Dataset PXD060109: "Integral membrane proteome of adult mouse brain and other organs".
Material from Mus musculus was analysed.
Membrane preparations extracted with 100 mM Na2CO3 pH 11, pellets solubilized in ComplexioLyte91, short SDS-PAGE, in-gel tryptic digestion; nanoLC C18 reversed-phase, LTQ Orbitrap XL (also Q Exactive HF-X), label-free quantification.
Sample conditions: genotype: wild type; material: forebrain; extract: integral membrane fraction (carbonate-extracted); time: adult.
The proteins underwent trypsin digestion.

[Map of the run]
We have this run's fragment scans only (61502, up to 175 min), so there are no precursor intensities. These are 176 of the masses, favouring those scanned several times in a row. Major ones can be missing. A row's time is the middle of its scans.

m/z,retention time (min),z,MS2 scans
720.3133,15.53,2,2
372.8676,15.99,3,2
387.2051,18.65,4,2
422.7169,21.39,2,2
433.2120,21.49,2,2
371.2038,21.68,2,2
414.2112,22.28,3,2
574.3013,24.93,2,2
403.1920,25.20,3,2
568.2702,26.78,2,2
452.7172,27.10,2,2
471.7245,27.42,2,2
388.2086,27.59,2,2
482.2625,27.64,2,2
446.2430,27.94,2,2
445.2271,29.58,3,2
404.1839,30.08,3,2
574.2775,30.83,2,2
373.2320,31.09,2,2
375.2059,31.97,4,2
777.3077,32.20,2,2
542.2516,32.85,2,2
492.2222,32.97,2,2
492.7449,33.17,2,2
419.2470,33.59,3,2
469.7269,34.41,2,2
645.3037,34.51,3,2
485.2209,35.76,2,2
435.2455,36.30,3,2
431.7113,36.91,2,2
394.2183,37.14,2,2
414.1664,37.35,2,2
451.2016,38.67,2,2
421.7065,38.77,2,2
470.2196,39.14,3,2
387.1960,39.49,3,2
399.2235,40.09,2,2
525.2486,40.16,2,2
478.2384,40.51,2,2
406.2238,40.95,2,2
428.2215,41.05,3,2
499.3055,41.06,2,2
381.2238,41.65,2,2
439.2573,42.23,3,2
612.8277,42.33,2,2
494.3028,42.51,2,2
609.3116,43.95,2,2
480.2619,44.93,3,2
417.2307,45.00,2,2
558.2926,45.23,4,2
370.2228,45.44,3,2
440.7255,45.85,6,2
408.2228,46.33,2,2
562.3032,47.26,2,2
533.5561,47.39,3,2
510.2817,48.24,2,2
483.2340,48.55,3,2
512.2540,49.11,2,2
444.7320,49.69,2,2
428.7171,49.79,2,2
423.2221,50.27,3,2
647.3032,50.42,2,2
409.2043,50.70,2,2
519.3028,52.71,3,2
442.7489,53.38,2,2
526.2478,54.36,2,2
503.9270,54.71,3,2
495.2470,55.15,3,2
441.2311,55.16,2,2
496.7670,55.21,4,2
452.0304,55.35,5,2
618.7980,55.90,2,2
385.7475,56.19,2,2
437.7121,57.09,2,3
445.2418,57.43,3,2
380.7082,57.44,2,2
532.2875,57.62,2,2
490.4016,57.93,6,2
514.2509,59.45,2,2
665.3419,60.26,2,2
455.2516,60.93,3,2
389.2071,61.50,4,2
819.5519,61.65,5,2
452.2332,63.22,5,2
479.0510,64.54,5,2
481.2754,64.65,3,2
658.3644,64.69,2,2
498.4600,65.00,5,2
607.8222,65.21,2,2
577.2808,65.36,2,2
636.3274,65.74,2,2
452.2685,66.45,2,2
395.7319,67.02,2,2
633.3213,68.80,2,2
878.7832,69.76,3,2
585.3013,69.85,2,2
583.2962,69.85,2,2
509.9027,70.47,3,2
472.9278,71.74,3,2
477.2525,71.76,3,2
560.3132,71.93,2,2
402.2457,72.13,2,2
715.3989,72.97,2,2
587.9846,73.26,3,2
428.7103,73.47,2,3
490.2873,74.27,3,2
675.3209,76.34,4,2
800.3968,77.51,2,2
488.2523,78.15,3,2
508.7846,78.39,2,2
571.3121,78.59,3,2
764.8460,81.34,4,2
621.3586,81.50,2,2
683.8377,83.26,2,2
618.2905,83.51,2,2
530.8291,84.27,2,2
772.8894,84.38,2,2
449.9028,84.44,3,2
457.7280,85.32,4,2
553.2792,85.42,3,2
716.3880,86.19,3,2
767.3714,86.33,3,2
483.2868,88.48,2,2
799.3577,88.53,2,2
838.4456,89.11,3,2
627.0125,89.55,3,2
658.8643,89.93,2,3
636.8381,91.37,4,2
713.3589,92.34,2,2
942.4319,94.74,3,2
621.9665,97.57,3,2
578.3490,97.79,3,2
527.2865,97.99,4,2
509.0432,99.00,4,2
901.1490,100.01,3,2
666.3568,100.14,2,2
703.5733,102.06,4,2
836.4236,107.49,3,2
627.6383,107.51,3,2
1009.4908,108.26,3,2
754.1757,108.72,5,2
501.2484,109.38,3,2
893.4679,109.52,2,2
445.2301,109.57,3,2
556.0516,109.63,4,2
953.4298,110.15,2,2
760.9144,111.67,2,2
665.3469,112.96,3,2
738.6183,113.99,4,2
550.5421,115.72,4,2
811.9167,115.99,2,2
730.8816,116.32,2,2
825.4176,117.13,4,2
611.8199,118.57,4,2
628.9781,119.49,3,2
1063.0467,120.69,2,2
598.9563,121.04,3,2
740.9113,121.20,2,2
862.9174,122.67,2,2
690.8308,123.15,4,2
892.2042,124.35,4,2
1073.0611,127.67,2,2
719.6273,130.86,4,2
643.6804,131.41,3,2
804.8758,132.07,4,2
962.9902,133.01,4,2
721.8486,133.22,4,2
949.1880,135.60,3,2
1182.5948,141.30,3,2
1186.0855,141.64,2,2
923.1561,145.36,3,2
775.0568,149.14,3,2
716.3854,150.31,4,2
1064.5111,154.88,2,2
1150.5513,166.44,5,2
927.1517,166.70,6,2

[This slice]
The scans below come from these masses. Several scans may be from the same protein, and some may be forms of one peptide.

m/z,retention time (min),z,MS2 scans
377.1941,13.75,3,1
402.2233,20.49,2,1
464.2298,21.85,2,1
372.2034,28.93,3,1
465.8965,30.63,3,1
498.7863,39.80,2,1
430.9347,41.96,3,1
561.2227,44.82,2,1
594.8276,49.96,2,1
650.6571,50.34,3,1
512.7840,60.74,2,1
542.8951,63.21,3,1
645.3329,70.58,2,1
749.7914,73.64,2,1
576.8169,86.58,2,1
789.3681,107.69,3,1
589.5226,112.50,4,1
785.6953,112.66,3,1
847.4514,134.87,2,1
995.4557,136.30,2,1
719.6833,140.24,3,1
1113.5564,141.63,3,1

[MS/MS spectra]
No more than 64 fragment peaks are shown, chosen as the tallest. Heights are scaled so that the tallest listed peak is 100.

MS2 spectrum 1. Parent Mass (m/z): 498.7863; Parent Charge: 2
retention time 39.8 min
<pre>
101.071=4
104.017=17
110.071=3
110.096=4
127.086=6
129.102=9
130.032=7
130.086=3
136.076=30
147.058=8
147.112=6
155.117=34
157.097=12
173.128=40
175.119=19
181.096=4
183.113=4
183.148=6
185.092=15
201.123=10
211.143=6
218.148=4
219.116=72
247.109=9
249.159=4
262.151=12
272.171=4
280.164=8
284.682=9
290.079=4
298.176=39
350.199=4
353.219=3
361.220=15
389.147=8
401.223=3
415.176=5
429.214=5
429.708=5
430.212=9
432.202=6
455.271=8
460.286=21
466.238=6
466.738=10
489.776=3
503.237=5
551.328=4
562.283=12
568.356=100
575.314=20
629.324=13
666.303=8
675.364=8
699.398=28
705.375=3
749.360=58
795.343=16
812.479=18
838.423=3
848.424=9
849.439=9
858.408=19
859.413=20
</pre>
Interpretation: SPLMPAKPR
Confidence: near certain, 99%
Source protein: Myelin-associated oligodendrocyte basic protein (Mobp, Q9D2P8)
Ion assignments:
175.119 → y1
272.171 → y2
568.356 → y5
284.682 → y5^2
699.398 → y6
350.199 → y6^2
812.479 → y7
455.271 → y8^2
185.092 → b2
298.176 → b3
429.214 → b4
551.328 → y5-17
280.164 → b3-18
157.097 → a2
401.223 → a4
489.776 → p-18^2

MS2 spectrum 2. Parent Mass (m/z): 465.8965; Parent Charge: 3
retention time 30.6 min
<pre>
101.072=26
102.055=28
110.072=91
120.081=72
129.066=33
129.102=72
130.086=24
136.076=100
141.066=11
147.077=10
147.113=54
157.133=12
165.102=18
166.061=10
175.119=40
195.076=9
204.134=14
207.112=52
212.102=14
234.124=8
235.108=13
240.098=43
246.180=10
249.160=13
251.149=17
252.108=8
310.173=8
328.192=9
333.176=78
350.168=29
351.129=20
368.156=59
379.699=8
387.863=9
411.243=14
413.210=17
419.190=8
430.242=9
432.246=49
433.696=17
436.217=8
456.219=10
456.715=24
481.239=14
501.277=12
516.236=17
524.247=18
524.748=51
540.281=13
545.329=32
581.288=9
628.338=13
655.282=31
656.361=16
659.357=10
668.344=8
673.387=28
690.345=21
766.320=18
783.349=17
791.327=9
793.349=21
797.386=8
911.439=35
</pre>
Interpretation: AYLHNEQEHVR
Confidence: near certain, 99%
Source protein: Serine/threonine-protein kinase LMTK2 (Lmtk2, Q3TYD6)
Ion assignments:
175.119 → y1
411.243 → y3
540.281 → y4
668.344 → y5
797.386 → y6
911.439 → y7
456.219 → y7^2
524.748 → y8^2
350.168 → y8^3
581.288 → y9^2
387.863 → y9^3
235.108 → b2
516.236 → y8-17^2
234.124 → b4-18^2
207.112 → a2
101.072 → Q immonium
102.055 → E immonium
110.072 → H immonium
136.076 → Y immonium
Likely co-fragmented peptide: EQQLVGEK (2+), giving y1 147.113, y3 333.176, y4 432.246, y5 545.329, y6 673.387

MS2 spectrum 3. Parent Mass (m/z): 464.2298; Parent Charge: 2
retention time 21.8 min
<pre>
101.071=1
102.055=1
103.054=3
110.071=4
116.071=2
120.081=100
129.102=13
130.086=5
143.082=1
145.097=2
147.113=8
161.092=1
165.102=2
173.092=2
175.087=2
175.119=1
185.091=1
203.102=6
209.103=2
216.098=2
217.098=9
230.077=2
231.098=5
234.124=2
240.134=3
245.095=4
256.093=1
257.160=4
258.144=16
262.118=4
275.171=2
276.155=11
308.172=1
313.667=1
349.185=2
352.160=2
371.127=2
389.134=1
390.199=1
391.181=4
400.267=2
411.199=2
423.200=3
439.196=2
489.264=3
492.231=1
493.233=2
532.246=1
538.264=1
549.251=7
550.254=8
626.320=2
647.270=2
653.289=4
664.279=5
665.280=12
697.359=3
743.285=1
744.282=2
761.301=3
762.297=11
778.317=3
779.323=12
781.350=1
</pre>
Interpretation: AHLSEDQK
Confidence: toss-up, 40%
Other candidates: anything else (toss-up, 60%)
Source protein: Mastermind like transcriptional coactivator 3 (Maml3, D4QGC2), if the peptide is right
Ion assignments:
147.113 → y1
275.171 → y2
390.199 → y3
209.103 → b2
538.264 → b5
653.289 → b6
781.350 → b7
391.181 → b7^2
129.102 → y1-18
130.086 → y1-17
257.160 → y2-18
258.144 → y2-17
101.071 → Q immonium
102.055 → E immonium
110.071 → H immonium

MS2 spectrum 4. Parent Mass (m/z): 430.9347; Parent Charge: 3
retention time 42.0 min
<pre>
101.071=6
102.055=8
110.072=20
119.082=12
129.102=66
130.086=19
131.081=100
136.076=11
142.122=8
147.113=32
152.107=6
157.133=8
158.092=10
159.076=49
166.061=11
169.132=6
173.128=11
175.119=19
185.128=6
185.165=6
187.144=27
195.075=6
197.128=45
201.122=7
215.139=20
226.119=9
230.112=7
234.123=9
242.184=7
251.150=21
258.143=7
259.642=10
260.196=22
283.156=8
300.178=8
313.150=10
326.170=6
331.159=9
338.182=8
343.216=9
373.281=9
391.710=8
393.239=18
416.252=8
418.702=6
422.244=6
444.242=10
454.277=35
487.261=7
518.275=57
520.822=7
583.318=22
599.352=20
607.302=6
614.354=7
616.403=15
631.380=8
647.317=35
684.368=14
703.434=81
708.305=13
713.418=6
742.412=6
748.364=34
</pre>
Interpretation: LHSILKPQVQK
Confidence: very likely, 90%
Source protein: Synaptojanin-1 (Synj1, Q8CHC4)
Ion assignments:
147.113 → y1
599.352 → y5
300.178 → y5^2
520.822 → y9^2
393.239 → y10^3
251.150 → b2
338.182 → b3
129.102 → y1-18
130.086 → y1-17
258.143 → y2-17
101.071 → Q immonium
110.072 → H immonium

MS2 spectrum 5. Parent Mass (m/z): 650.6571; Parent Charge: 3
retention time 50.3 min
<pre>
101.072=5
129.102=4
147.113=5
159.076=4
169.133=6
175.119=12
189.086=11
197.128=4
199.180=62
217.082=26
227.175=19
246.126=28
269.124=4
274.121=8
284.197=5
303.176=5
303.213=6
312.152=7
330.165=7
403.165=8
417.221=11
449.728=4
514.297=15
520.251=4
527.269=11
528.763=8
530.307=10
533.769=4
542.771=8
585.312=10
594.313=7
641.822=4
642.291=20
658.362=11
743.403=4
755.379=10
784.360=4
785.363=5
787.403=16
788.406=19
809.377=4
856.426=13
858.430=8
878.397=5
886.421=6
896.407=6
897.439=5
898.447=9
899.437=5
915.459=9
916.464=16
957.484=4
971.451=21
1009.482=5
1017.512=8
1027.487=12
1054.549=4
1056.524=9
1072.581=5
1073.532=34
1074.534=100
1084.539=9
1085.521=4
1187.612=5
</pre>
Interpretation: TPGPPSSQGSPVDTQPAAQK
Confidence: very likely, 90%
Source protein: Synaptojanin-1 (Synj1, Q8CHC4)
Ion assignments:
147.113 → y1
514.297 → y5
743.403 → y7
858.430 → y8
1054.549 → y10
809.377 → b9
896.407 → b10
129.102 → y1-18
878.397 → b10-18
312.152 → int PVD
101.072 → Q immonium
Likely co-fragmented peptide: IIGTQEQLNQR (2+), giving y1 175.119, b2 227.175, b3 284.197, y2 303.176, y3 417.221, y4 530.307, y5 658.362, y6 787.403, y7 915.459, y9 1073.532

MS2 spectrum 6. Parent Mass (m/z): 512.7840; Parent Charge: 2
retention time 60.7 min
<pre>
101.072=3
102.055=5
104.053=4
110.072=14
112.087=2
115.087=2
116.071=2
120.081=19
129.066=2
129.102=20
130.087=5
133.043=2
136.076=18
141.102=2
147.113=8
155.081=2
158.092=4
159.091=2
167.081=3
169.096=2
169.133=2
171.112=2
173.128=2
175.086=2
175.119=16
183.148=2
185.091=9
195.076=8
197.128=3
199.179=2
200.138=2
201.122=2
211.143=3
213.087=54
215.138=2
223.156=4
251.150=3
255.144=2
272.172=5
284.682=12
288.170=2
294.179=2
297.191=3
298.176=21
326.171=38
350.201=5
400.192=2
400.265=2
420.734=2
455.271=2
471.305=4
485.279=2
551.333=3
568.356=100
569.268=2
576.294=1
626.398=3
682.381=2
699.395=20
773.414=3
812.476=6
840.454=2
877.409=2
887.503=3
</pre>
Against scan 1, the neutral mass is about 28.00 Da heavier. Shared peaks include that scan's y1, y2, y5, y5^2, y6, y6^2, y7 and y8^2. Shifted by that mass: scan 1's b2 to 213.087, b3 to 326.171.
Interpretation: [Formyl]-SPLMPAKPR
Confidence: very likely, 85%
Other candidates: anything else (long shot, 15%)
Source protein: Myelin-associated oligodendrocyte basic protein (Mobp, Q9D2P8)
Ion assignments:
175.119 → y1
272.172 → y2
400.265 → y3
471.305 → y4
568.356 → y5
284.682 → y5^2
699.395 → y6
350.201 → y6^2
812.476 → y7
455.271 → y8^2
213.087 → b2
326.171 → b3
158.092 → y1-17
255.144 → y2-17
551.333 → y5-17
195.076 → b2-18
185.091 → a2
298.176 → a3
141.102 → int PA-28
169.096 → int PA
183.148 → int PL-28
200.138 → int AK
211.143 → int PL
297.191 → int PAK
104.053 → M immonium
112.087 → R-17 immonium

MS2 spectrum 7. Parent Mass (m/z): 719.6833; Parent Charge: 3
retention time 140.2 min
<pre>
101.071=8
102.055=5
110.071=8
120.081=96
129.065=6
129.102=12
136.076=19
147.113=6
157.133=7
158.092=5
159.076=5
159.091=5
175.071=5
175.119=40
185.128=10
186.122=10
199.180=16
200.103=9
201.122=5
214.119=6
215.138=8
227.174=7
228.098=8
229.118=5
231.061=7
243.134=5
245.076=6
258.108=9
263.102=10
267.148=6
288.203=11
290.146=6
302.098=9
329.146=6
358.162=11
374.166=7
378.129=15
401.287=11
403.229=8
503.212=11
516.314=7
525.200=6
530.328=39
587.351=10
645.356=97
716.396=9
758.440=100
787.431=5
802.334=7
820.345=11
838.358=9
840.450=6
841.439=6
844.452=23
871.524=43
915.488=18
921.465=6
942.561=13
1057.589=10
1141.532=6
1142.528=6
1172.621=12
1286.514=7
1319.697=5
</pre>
Interpretation: SSAQESTFFDDALIDELLR
Confidence: near certain, 99%
Source protein: Synaptojanin-1 (Synj1, Q8CHC4)
Ion assignments:
175.119 → y1
288.203 → y2
401.287 → y3
530.328 → y4
645.356 → y5
758.440 → y6
871.524 → y7
942.561 → y8
1057.589 → y9
1172.621 → y10
175.071 → b2
374.166 → b4
503.212 → b5
838.358 → b8
1286.514 → b12
158.092 → y1-17
228.098 → b3-18
820.345 → b8-18
157.133 → int AL-28
159.076 → int SA
185.128 → int AL
199.180 → int LI-28
200.103 → int AQ
201.122 → int ID-28
215.138 → int EL-28
227.174 → int LI
229.118 → int ID
231.061 → int DD
243.134 → int EL
245.076 → int DE
258.108 → int QE
263.102 → int FD
302.098 → int DDA
329.146 → int AQE
358.162 → int IDE
378.129 → int FDD
525.200 → int FFDD
101.071 → Q immonium
102.055 → E immonium
120.081 → F immonium

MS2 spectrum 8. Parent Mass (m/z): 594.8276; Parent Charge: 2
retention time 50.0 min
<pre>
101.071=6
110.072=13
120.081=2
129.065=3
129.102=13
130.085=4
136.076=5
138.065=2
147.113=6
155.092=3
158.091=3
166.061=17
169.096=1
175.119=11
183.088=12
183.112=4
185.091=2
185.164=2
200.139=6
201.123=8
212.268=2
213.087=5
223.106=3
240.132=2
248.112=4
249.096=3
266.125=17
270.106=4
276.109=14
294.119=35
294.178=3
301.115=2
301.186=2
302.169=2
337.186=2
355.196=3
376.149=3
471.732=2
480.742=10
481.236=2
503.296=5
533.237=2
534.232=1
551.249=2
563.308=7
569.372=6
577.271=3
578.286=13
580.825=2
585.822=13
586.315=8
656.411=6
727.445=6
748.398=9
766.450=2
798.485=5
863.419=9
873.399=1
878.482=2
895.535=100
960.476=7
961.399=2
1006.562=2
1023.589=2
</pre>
Interpretation: [Formyl]-HQPAASPVVVR
Confidence: very likely, 90%
Source protein: Myelin-associated oligodendrocyte basic protein (Mobp, Q9D2P8)
Ion assignments:
175.119 → y1
569.372 → y5
656.411 → y6
727.445 → y7
798.485 → y8
895.535 → y9
1023.589 → y10
166.061 → b1
294.119 → b2
533.237 → b5
158.091 → y1-17
1006.562 → y10-17
503.296 → y10-18^2
276.109 → b2-18
138.065 → a1
266.125 → a2
585.822 → p-18^2
586.315 → p-17^2
169.096 → int PA
185.091 → int SP
240.132 → int PAA
355.196 → int ASPV
101.071 → Q immonium
110.072 → H immonium

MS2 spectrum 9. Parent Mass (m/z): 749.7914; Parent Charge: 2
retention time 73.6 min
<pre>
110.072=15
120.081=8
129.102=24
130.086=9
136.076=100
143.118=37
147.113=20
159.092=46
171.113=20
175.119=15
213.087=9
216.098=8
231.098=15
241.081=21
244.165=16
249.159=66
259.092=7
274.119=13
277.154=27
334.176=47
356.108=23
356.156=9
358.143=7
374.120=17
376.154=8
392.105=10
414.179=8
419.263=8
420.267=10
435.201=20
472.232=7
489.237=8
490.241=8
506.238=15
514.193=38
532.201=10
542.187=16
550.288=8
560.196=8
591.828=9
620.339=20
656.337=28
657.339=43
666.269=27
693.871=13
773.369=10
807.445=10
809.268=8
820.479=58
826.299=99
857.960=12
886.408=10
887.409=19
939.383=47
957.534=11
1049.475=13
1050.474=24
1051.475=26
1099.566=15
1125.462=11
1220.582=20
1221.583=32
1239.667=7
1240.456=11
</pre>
Interpretation: EEDWIC[Carbamidomethyl]C[Carbamidomethyl]AC[Carbamidomethyl]QK
Confidence: near certain, 99%
Source protein: Myelin-associated oligodendrocyte basic protein (Mobp, Q9D2P8)
Ion assignments:
147.113 → y1
435.201 → y3
506.238 → y4
666.269 → y5
826.299 → y6
939.383 → y7
1125.462 → y8
259.092 → b2
374.120 → b3
560.196 → b4
129.102 → y1-18
130.086 → y1-17
809.268 → y6-17
241.081 → b2-18
356.108 → b3-18
542.187 → b4-18
231.098 → a2
532.201 → a4
392.105 → int C[Carbamidomethyl]C[Carbamidomethyl]A
159.092 → W immonium

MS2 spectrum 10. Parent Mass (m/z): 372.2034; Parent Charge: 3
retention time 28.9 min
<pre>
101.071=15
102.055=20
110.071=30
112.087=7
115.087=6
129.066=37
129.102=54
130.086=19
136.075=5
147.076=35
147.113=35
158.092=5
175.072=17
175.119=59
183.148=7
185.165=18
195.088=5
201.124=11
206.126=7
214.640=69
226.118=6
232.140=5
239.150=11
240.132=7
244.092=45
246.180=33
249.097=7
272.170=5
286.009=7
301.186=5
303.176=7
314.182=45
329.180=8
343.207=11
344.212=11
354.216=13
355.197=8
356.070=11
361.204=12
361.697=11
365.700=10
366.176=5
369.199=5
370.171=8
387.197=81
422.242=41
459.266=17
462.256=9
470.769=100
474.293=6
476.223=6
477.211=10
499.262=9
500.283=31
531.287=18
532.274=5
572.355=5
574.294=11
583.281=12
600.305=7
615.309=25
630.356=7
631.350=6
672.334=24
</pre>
Interpretation: SSPLRGPGTSR
Confidence: near certain, 99%
Source protein: Myelin-associated oligodendrocyte basic protein (Mobp, Q9D2P8)
Ion assignments:
175.119 → y1
574.294 → y6
365.700 → y7^2
422.242 → y8^2
470.769 → y9^2
314.182 → y9^3
175.072 → b2
158.092 → y1-17
499.262 → y5-18
462.256 → y9-17^2
147.076 → a2
112.087 → R-17 immonium
Likely co-fragmented peptide: AGDLPDR (2+), giving b2 129.066, b3 244.092, y3 387.197, y4 500.283, y5 615.309, y6 672.334

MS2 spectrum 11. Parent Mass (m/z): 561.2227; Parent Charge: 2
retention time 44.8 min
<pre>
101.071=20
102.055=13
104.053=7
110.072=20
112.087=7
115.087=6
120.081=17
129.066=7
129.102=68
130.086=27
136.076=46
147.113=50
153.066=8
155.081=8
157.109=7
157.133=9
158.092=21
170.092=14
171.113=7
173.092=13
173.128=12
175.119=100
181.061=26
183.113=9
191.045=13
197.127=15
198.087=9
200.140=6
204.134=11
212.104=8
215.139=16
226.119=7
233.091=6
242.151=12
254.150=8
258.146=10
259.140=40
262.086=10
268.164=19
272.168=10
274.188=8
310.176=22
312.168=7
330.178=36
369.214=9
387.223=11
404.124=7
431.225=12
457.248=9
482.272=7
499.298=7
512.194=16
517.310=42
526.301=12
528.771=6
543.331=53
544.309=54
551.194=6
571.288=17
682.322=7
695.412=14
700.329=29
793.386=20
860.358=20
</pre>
Interpretation: NM[Oxidation]C[Carbamidomethyl]ENFYK
Confidence: near certain, 99%
Source protein: Synaptojanin-1 (Synj1, Q8CHC4)
Ion assignments:
147.113 → y1
310.176 → y2
457.248 → y3
571.288 → y4
700.329 → y5
860.358 → y6
262.086 → b2
129.102 → y1-18
130.086 → y1-17
682.322 → y5-18
198.087 → b2-64
404.124 → int C[Carbamidomethyl]EN
551.194 → int C[Carbamidomethyl]ENF
102.055 → E immonium
104.053 → M immonium
120.081 → F immonium
136.076 → Y immonium

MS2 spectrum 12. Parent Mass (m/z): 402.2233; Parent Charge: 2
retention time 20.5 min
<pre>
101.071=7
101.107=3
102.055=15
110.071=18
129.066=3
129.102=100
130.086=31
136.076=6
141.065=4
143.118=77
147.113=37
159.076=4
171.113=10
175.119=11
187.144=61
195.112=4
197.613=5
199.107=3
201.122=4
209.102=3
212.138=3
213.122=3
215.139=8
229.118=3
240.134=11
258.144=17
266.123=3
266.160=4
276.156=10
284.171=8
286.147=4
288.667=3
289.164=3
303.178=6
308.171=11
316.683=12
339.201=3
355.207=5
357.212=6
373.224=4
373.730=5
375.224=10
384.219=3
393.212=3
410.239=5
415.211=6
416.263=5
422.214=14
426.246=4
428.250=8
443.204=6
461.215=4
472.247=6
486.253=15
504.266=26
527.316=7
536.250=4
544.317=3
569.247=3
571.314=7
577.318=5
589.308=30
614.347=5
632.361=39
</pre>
Interpretation: TIYAAHK
Confidence: near certain, 99%
Source protein: Synaptojanin-1 (Synj1, Q8CHC4)
Ion assignments:
147.113 → y1
284.171 → y2
355.207 → y3
426.246 → y4
589.308 → y5
215.139 → b2
129.102 → y1-18
130.086 → y1-17
266.160 → y2-18
187.144 → a2
443.204 → int YAAH
101.107 → K immonium
110.071 → H immonium
136.076 → Y immonium

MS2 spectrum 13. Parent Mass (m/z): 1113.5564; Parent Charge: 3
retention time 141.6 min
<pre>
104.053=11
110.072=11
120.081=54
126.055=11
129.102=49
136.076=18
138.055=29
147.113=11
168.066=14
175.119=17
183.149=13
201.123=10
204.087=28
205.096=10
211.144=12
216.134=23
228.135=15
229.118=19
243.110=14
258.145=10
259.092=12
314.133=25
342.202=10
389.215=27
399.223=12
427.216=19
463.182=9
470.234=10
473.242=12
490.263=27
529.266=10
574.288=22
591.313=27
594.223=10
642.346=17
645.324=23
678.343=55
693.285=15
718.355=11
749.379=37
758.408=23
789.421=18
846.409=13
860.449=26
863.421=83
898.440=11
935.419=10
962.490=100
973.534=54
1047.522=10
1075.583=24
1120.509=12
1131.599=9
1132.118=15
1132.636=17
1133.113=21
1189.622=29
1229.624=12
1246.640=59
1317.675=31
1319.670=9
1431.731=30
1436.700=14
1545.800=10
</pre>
Interpretation: SKPTDIFAIGFEEMVELNAGNIVNASTTNQK
Confidence: near certain, 99%
Source protein: Synaptojanin-1 (Synj1, Q8CHC4)
Ion assignments:
147.113 → y1
389.215 → y3
490.263 → y4
591.313 → y5
678.343 → y6
749.379 → y7
863.421 → y8
962.490 → y9
1075.583 → y10
1189.622 → y11
1246.640 → y12
1317.675 → y13
1431.731 → y14
216.134 → b2
529.266 → b5
642.346 → b6
789.421 → b7
860.449 → b8
973.534 → b9
718.355 → b13^2
129.102 → y1-18
258.145 → y2-17
574.288 → y5-17
1229.624 → y12-17
645.324 → b12-17^2
201.123 → int DI-28
205.096 → int GF
228.135 → int LN
229.118 → int DI
243.110 → int NQ
259.092 → int EE
314.133 → int PTD
342.202 → int VEL
427.216 → int PTDI
463.182 → int GFEE
473.242 → int MVEL
104.053 → M immonium
120.081 → F immonium

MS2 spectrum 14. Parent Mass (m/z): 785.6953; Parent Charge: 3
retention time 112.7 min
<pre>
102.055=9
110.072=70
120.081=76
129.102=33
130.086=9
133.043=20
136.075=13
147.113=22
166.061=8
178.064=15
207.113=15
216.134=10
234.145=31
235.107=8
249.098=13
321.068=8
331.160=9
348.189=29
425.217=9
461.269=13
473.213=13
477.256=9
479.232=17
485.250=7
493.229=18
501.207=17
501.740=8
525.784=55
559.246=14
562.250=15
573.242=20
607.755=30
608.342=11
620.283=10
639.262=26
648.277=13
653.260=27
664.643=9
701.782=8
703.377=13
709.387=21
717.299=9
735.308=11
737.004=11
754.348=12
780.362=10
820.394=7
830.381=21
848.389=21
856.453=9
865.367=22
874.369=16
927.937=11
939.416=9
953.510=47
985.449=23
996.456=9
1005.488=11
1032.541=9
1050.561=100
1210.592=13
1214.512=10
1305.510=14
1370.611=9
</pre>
Interpretation: FSEHFSIHC[Carbamidomethyl]C[Carbamidomethyl]PPFTFLNSK
Confidence: near certain, 99%
Source protein: Myelin-associated oligodendrocyte basic protein (Mobp, Q9D2P8)
Ion assignments:
147.113 → y1
234.145 → y2
348.189 → y3
461.269 → y4
608.342 → y5
709.387 → y6
856.453 → y7
953.510 → y8
477.256 → y8^2
1050.561 → y9
525.784 → y9^2
1210.592 → y10
1370.611 → y11
754.348 → y12^2
927.937 → y15^2
996.456 → y16^2
664.643 → y16^3
235.107 → b2
501.207 → b4
648.277 → b5
735.308 → b6
848.389 → b7
985.449 → b8
493.229 → b8^2
573.242 → b9^2
1305.510 → b10
653.260 → b10^2
701.782 → b11^2
874.369 → b14^2
129.102 → y1-18
130.086 → y1-17
216.134 → y2-18
331.160 → y3-17
1032.541 → y9-18
717.299 → b6-18
830.381 → b7-18
865.367 → b14-18^2
207.113 → a2
473.213 → a4
620.283 → a5
820.394 → a7
321.068 → int C[Carbamidomethyl]C[Carbamidomethyl]
485.250 → int HFSI
703.377 → int PPFTFL
102.055 → E immonium
110.072 → H immonium
120.081 → F immonium
133.043 → C(cam) immonium

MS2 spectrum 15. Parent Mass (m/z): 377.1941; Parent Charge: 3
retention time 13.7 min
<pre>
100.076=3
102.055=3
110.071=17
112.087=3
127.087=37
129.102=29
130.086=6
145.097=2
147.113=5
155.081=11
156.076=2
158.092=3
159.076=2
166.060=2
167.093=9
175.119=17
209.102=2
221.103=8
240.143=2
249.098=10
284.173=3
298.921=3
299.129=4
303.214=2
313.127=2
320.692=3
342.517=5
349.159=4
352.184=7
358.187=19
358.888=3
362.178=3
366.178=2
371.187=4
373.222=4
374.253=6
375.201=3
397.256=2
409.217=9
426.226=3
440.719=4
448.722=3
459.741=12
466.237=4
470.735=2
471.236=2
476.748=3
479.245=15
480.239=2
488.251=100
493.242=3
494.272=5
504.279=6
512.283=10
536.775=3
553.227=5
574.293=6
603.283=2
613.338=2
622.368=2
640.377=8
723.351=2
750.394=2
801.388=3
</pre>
Interpretation: GPGTSRGGSPTR
Confidence: near certain, 99%
Source protein: Myelin-associated oligodendrocyte basic protein (Mobp, Q9D2P8)
Ion assignments:
175.119 → y1
373.222 → y3
574.293 → y6
409.217 → y8^2
459.741 → y9^2
488.251 → y10^2
536.775 → y11^2
358.187 → y11^3
155.081 → b2
158.092 → y1-17
479.245 → y10-18^2
127.087 → a2
371.187 → p-18^3
159.076 → int GT
112.087 → R-17 immonium

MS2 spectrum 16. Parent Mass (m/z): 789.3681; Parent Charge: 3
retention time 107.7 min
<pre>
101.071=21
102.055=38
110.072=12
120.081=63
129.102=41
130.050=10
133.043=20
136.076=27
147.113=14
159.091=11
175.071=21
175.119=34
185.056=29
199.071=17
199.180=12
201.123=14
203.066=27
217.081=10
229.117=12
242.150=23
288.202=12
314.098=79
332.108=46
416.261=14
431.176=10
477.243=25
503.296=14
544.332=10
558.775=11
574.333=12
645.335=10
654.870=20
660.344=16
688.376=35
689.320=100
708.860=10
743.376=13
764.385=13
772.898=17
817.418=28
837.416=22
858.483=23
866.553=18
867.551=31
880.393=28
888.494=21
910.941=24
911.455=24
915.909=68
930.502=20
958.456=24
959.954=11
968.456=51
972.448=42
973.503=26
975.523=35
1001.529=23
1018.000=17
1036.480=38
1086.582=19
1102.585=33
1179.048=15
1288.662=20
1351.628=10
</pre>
Interpretation: DSEVDFEQQWTALKPDTNSR
Confidence: near certain, 99%
Source protein: Serine/threonine-protein kinase LMTK2 (Lmtk2, Q3TYD6)
Ion assignments:
175.119 → y1
477.243 → y4
689.320 → y6
817.418 → y7
930.502 → y8
1001.529 → y9
1102.585 → y10
1288.662 → y11
708.860 → y12^2
772.898 → y13^2
837.416 → y14^2
910.941 → y15^2
968.456 → y16^2
1018.000 → y17^2
203.066 → b2
332.108 → b3
431.176 → b4
764.385 → y13-17^2
959.954 → y16-17^2
185.056 → b2-18
314.098 → b3-18
175.071 → a2
199.071 → int SE-18
201.123 → int EV-28
217.081 → int SE
229.117 → int EV
101.071 → Q immonium
102.055 → E immonium
120.081 → F immonium
159.091 → W immonium

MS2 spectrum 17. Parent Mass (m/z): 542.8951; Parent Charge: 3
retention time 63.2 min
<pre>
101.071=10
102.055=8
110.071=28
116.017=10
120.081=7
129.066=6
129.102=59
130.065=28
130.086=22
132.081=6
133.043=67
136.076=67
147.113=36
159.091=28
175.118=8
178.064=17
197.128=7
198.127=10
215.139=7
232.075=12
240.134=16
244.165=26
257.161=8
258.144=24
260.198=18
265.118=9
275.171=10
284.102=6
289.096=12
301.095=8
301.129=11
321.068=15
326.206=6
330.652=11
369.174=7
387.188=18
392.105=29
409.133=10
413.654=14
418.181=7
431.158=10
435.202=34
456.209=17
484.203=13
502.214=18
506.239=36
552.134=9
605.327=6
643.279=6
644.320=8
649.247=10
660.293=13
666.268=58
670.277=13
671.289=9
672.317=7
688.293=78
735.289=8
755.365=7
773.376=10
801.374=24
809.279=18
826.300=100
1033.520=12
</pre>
Relative to scan 9, this peptide measures about 128.10 Da heavier. The peaks in common include scan 9's y1, y3, y4, y5 and y6. Moved by the same mass: that scan's b2 to 387.188 (b3 here), b3 to 502.214 (b4 here), b4 to 688.293 (b5 here).
Interpretation: KEEDWIC[Carbamidomethyl]C[Carbamidomethyl]AC[Carbamidomethyl]QK
Confidence: near certain, 99%
Source protein: Myelin-associated oligodendrocyte basic protein (Mobp, Q9D2P8)
Ion assignments:
147.113 → y1
275.171 → y2
435.202 → y3
506.239 → y4
666.268 → y5
826.300 → y6
413.654 → y6^2
258.144 → b2
387.188 → b3
502.214 → b4
688.293 → b5
801.374 → b6
129.102 → y1-18
130.086 → y1-17
257.161 → y2-18
649.247 → y5-17
809.279 → y6-17
240.134 → b2-18
369.174 → b3-18
484.203 → b4-18
670.277 → b5-18
232.075 → int C[Carbamidomethyl]A
289.096 → int C[Carbamidomethyl]Q
321.068 → int C[Carbamidomethyl]C[Carbamidomethyl]
392.105 → int C[Carbamidomethyl]C[Carbamidomethyl]A
431.158 → int EDW
552.134 → int C[Carbamidomethyl]C[Carbamidomethyl]AC[Carbamidomethyl]
101.071 → Q immonium
102.055 → E immonium
133.043 → C(cam) immonium
159.091 → W immonium

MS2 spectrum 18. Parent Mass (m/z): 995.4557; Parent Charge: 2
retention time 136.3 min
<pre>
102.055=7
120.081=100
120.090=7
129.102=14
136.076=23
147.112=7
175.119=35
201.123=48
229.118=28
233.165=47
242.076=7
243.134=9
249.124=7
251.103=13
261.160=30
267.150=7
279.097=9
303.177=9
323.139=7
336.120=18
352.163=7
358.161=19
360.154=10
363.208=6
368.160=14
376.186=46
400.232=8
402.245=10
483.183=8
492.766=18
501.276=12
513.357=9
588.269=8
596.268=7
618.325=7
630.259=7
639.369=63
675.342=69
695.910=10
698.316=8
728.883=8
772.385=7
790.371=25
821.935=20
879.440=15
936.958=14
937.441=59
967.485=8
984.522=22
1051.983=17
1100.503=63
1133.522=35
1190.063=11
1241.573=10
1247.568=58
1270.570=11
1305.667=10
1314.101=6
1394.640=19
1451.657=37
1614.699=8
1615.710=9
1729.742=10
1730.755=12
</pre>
Interpretation: FLDYGFFYFDGSEVQR
Confidence: near certain, 99%
Source protein: Synaptojanin-1 (Synj1, Q8CHC4)
Ion assignments:
175.119 → y1
303.177 → y2
402.245 → y3
618.325 → y5
675.342 → y6
790.371 → y7
937.441 → y8
1100.503 → y9
1247.568 → y10
1394.640 → y11
1451.657 → y12
1729.742 → y14
261.160 → b2
376.186 → b3
596.268 → b5
233.165 → a2
201.123 → int LD-28
229.118 → int LD
251.103 → int DY-28
279.097 → int DY
336.120 → int DYG
352.163 → int GFF
368.160 → int YGF
102.055 → E immonium
120.081 → F immonium
136.076 → Y immonium
1730.755 → y14+i

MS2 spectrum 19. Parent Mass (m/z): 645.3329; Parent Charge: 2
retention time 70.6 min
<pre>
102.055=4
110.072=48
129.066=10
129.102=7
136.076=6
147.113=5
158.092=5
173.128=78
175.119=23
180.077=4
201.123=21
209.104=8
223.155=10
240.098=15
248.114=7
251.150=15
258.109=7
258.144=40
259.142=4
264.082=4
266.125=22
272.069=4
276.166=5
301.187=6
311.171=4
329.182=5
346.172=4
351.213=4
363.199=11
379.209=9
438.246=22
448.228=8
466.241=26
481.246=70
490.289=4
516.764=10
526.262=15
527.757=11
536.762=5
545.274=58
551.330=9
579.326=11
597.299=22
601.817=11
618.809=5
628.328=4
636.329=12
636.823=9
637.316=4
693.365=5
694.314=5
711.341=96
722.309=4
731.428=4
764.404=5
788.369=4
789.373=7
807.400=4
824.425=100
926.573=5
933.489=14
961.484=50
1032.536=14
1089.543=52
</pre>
Interpretation: EQVSDLQTELK
Confidence: likely, 70%
Other candidates: anything else (long shot, 30%)
Source protein: Serine/threonine-protein kinase LMTK2 (Lmtk2, Q3TYD6), if the peptide is right
Ion assignments:
147.113 → y1
490.289 → y4
731.428 → y6
933.489 → y8
258.109 → b2
129.102 → y1-18
240.098 → b2-18
102.055 → a1
329.182 → a3
636.329 → p-18^2
636.823 → p-17^2

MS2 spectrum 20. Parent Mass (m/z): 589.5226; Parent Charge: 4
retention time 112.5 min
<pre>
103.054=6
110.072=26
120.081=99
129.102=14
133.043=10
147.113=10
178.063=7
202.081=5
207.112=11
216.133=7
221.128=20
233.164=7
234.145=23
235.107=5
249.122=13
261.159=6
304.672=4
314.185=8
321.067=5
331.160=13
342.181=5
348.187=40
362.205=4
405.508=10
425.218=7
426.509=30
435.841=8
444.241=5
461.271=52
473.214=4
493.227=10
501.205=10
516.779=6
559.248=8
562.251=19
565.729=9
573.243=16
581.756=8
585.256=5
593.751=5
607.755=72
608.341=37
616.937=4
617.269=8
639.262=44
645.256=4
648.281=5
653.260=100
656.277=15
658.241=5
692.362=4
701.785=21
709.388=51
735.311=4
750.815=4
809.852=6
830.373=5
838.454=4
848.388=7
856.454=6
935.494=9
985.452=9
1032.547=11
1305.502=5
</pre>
Same neutral mass as scan 14, at another charge and at about the same time. Shared peaks include that scan's b11^2, y1, y2, y3, y4, y5, y6 and y7.
Interpretation: FSEHFSIHC[Carbamidomethyl]C[Carbamidomethyl]PPFTFLNSK
Confidence: near certain, 99%
Source protein: Myelin-associated oligodendrocyte basic protein (Mobp, Q9D2P8)
Ion assignments:
147.113 → y1
234.145 → y2
348.187 → y3
461.271 → y4
608.341 → y5
304.672 → y5^2
709.388 → y6
856.454 → y7
235.107 → b2
501.205 → b4
648.281 → b5
735.311 → b6
848.388 → b7
985.452 → b8
493.227 → b8^2
573.243 → b9^2
1305.502 → b10
653.260 → b10^2
435.841 → b10^3
701.785 → b11^2
129.102 → y1-18
216.133 → y2-18
331.160 → y3-17
444.241 → y4-17
692.362 → y6-17
838.454 → y7-18
935.494 → y8-18
1032.547 → y9-18
516.779 → y9-18^2
830.373 → b7-18
207.112 → a2
473.214 → a4
585.256 → p-17^4
202.081 → int NS
221.128 → int FT-28
233.164 → int FL-28
249.122 → int FT
261.159 → int FL
321.067 → int C[Carbamidomethyl]C[Carbamidomethyl]
342.181 → int PPF
362.205 → int TFL
110.072 → H immonium
120.081 → F immonium
133.043 → C(cam) immonium

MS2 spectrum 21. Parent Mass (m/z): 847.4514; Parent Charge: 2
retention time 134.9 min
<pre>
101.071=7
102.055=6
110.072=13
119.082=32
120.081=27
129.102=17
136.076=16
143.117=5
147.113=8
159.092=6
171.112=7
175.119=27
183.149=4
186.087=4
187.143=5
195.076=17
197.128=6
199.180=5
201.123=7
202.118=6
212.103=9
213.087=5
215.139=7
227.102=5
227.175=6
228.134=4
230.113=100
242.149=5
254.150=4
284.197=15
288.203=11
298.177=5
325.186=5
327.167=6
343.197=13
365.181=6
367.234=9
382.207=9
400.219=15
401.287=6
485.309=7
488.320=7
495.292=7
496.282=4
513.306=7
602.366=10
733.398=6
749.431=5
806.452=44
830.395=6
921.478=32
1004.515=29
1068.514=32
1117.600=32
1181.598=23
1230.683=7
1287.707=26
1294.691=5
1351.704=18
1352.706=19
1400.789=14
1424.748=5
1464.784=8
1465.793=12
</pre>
Interpretation: TQLGLLM[Oxidation]DGFNSLLR
Confidence: near certain, 99%
Source protein: Phosphatidylinositol-3-phosphatase SAC1 (Sacm1l, Q9EP69)
Ion assignments:
175.119 → y1
288.203 → y2
401.287 → y3
488.320 → y4
602.366 → y5
749.431 → y6
806.452 → y7
921.478 → y8
1068.514 → y9
1181.598 → y10
1294.691 → y11
1351.704 → y12
1464.784 → y13
230.113 → b2
343.197 → b3
400.219 → b4
513.306 → b5
1004.515 → y9-64
1117.600 → y10-64
1230.683 → y11-64
1287.707 → y12-64
1400.789 → y13-64
212.103 → b2-18
213.087 → b2-17
325.186 → b3-18
382.207 → b4-18
495.292 → b5-18
202.118 → a2
485.309 → a5
143.117 → int LG-28
171.112 → int LG
199.180 → int LL-28
201.123 → int SL
227.175 → int LL
242.149 → int QL
284.197 → int LGL
101.071 → Q immonium
120.081 → F immonium
1352.706 → y12+i
1465.793 → y13+i

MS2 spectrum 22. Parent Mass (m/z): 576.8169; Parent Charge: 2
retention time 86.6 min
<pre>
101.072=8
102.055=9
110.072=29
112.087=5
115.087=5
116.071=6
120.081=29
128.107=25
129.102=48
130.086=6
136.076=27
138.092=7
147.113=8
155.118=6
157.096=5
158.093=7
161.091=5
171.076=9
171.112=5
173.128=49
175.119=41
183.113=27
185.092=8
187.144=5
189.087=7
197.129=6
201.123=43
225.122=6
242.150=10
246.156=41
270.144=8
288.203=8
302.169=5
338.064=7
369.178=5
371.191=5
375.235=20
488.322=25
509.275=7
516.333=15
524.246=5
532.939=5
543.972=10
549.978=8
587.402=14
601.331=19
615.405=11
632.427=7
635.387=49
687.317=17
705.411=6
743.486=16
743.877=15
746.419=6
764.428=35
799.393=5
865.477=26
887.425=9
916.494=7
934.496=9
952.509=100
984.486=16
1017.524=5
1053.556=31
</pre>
Interpretation: VTSTEFISLR
Confidence: near certain, 99%
Source protein: Synaptojanin-1 (Synj1, Q8CHC4)
Ion assignments:
175.119 → y1
288.203 → y2
375.235 → y3
488.322 → y4
635.387 → y5
764.428 → y6
865.477 → y7
952.509 → y8
1053.556 → y9
201.123 → b2
158.093 → y1-17
746.419 → y6-18
934.496 → y8-18
183.113 → b2-18
270.144 → b3-18
371.191 → b4-18
173.128 → a2
161.091 → int TS-28
171.076 → int TS-18
189.087 → int TS
102.055 → E immonium
112.087 → R-17 immonium
120.081 → F immonium

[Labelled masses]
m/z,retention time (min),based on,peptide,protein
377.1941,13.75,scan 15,GPGTSRGGSPTR,Mobp
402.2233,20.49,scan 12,TIYAAHK,Synj1
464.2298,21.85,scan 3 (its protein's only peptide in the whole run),AHLSEDQK (only a guess),"Maml3, if the peptide is right (rests on one peptide)"
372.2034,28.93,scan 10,SSPLRGPGTSR,Mobp
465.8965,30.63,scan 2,AYLHNEQEHVR,Lmtk2
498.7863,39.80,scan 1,SPLMPAKPR,Mobp
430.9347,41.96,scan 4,LHSILKPQVQK,Synj1
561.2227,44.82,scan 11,NM[Oxidation]C[Carbamidomethyl]ENFYK,Synj1
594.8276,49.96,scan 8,[Formyl]-HQPAASPVVVR,Mobp
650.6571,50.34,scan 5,TPGPPSSQGSPVDTQPAAQK,Synj1
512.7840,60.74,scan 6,[Formyl]-SPLMPAKPR,Mobp
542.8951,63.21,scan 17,KEEDWIC[Carbamidomethyl]C[Carbamidomethyl]AC[Carbamidomethyl]QK,Mobp
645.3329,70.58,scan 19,EQVSDLQTELK (uncertain),"Lmtk2, if the peptide is right"
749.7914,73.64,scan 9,EEDWIC[Carbamidomethyl]C[Carbamidomethyl]AC[Carbamidomethyl]QK,Mobp
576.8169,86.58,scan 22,VTSTEFISLR,Synj1
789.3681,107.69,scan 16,DSEVDFEQQWTALKPDTNSR,Lmtk2
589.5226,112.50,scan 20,FSEHFSIHC[Carbamidomethyl]C[Carbamidomethyl]PPFTFLNSK,Mobp
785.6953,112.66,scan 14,FSEHFSIHC[Carbamidomethyl]C[Carbamidomethyl]PPFTFLNSK,Mobp
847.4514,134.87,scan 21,TQLGLLM[Oxidation]DGFNSLLR,Sacm1l
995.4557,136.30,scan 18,FLDYGFFYFDGSEVQR,Synj1
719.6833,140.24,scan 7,SSAQESTFFDDALIDELLR,Synj1
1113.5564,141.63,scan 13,SKPTDIFAIGFEEMVELNAGNIVNASTTNQK,Synj1

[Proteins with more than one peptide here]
- Scans 1, 6, 8, 9, 10, 14, 15, 17 and 20: 7 peptides of Myelin-associated oligodendrocyte basic protein (Mobp, Q9D2P8). These scans cover residues 18-36, 56-67, 80-90, 98-106 and 149-165 of its 170 residues.
- Scans 2 and 16: 2 peptides of Serine/threonine-protein kinase LMTK2 (Lmtk2, Q3TYD6). These scans cover residues 223-233 and 416-435 of its 1471 residues. Scan 19 may belong here too.
- Scans 4, 5, 7, 11, 12, 13, 18 and 22: 8 peptides of Synaptojanin-1 (Synj1, Q8CHC4). These scans cover residues 98-107, 191-197, 347-373, 519-526, 579-609, 902-920 and 1075-1094 of its 1574 residues.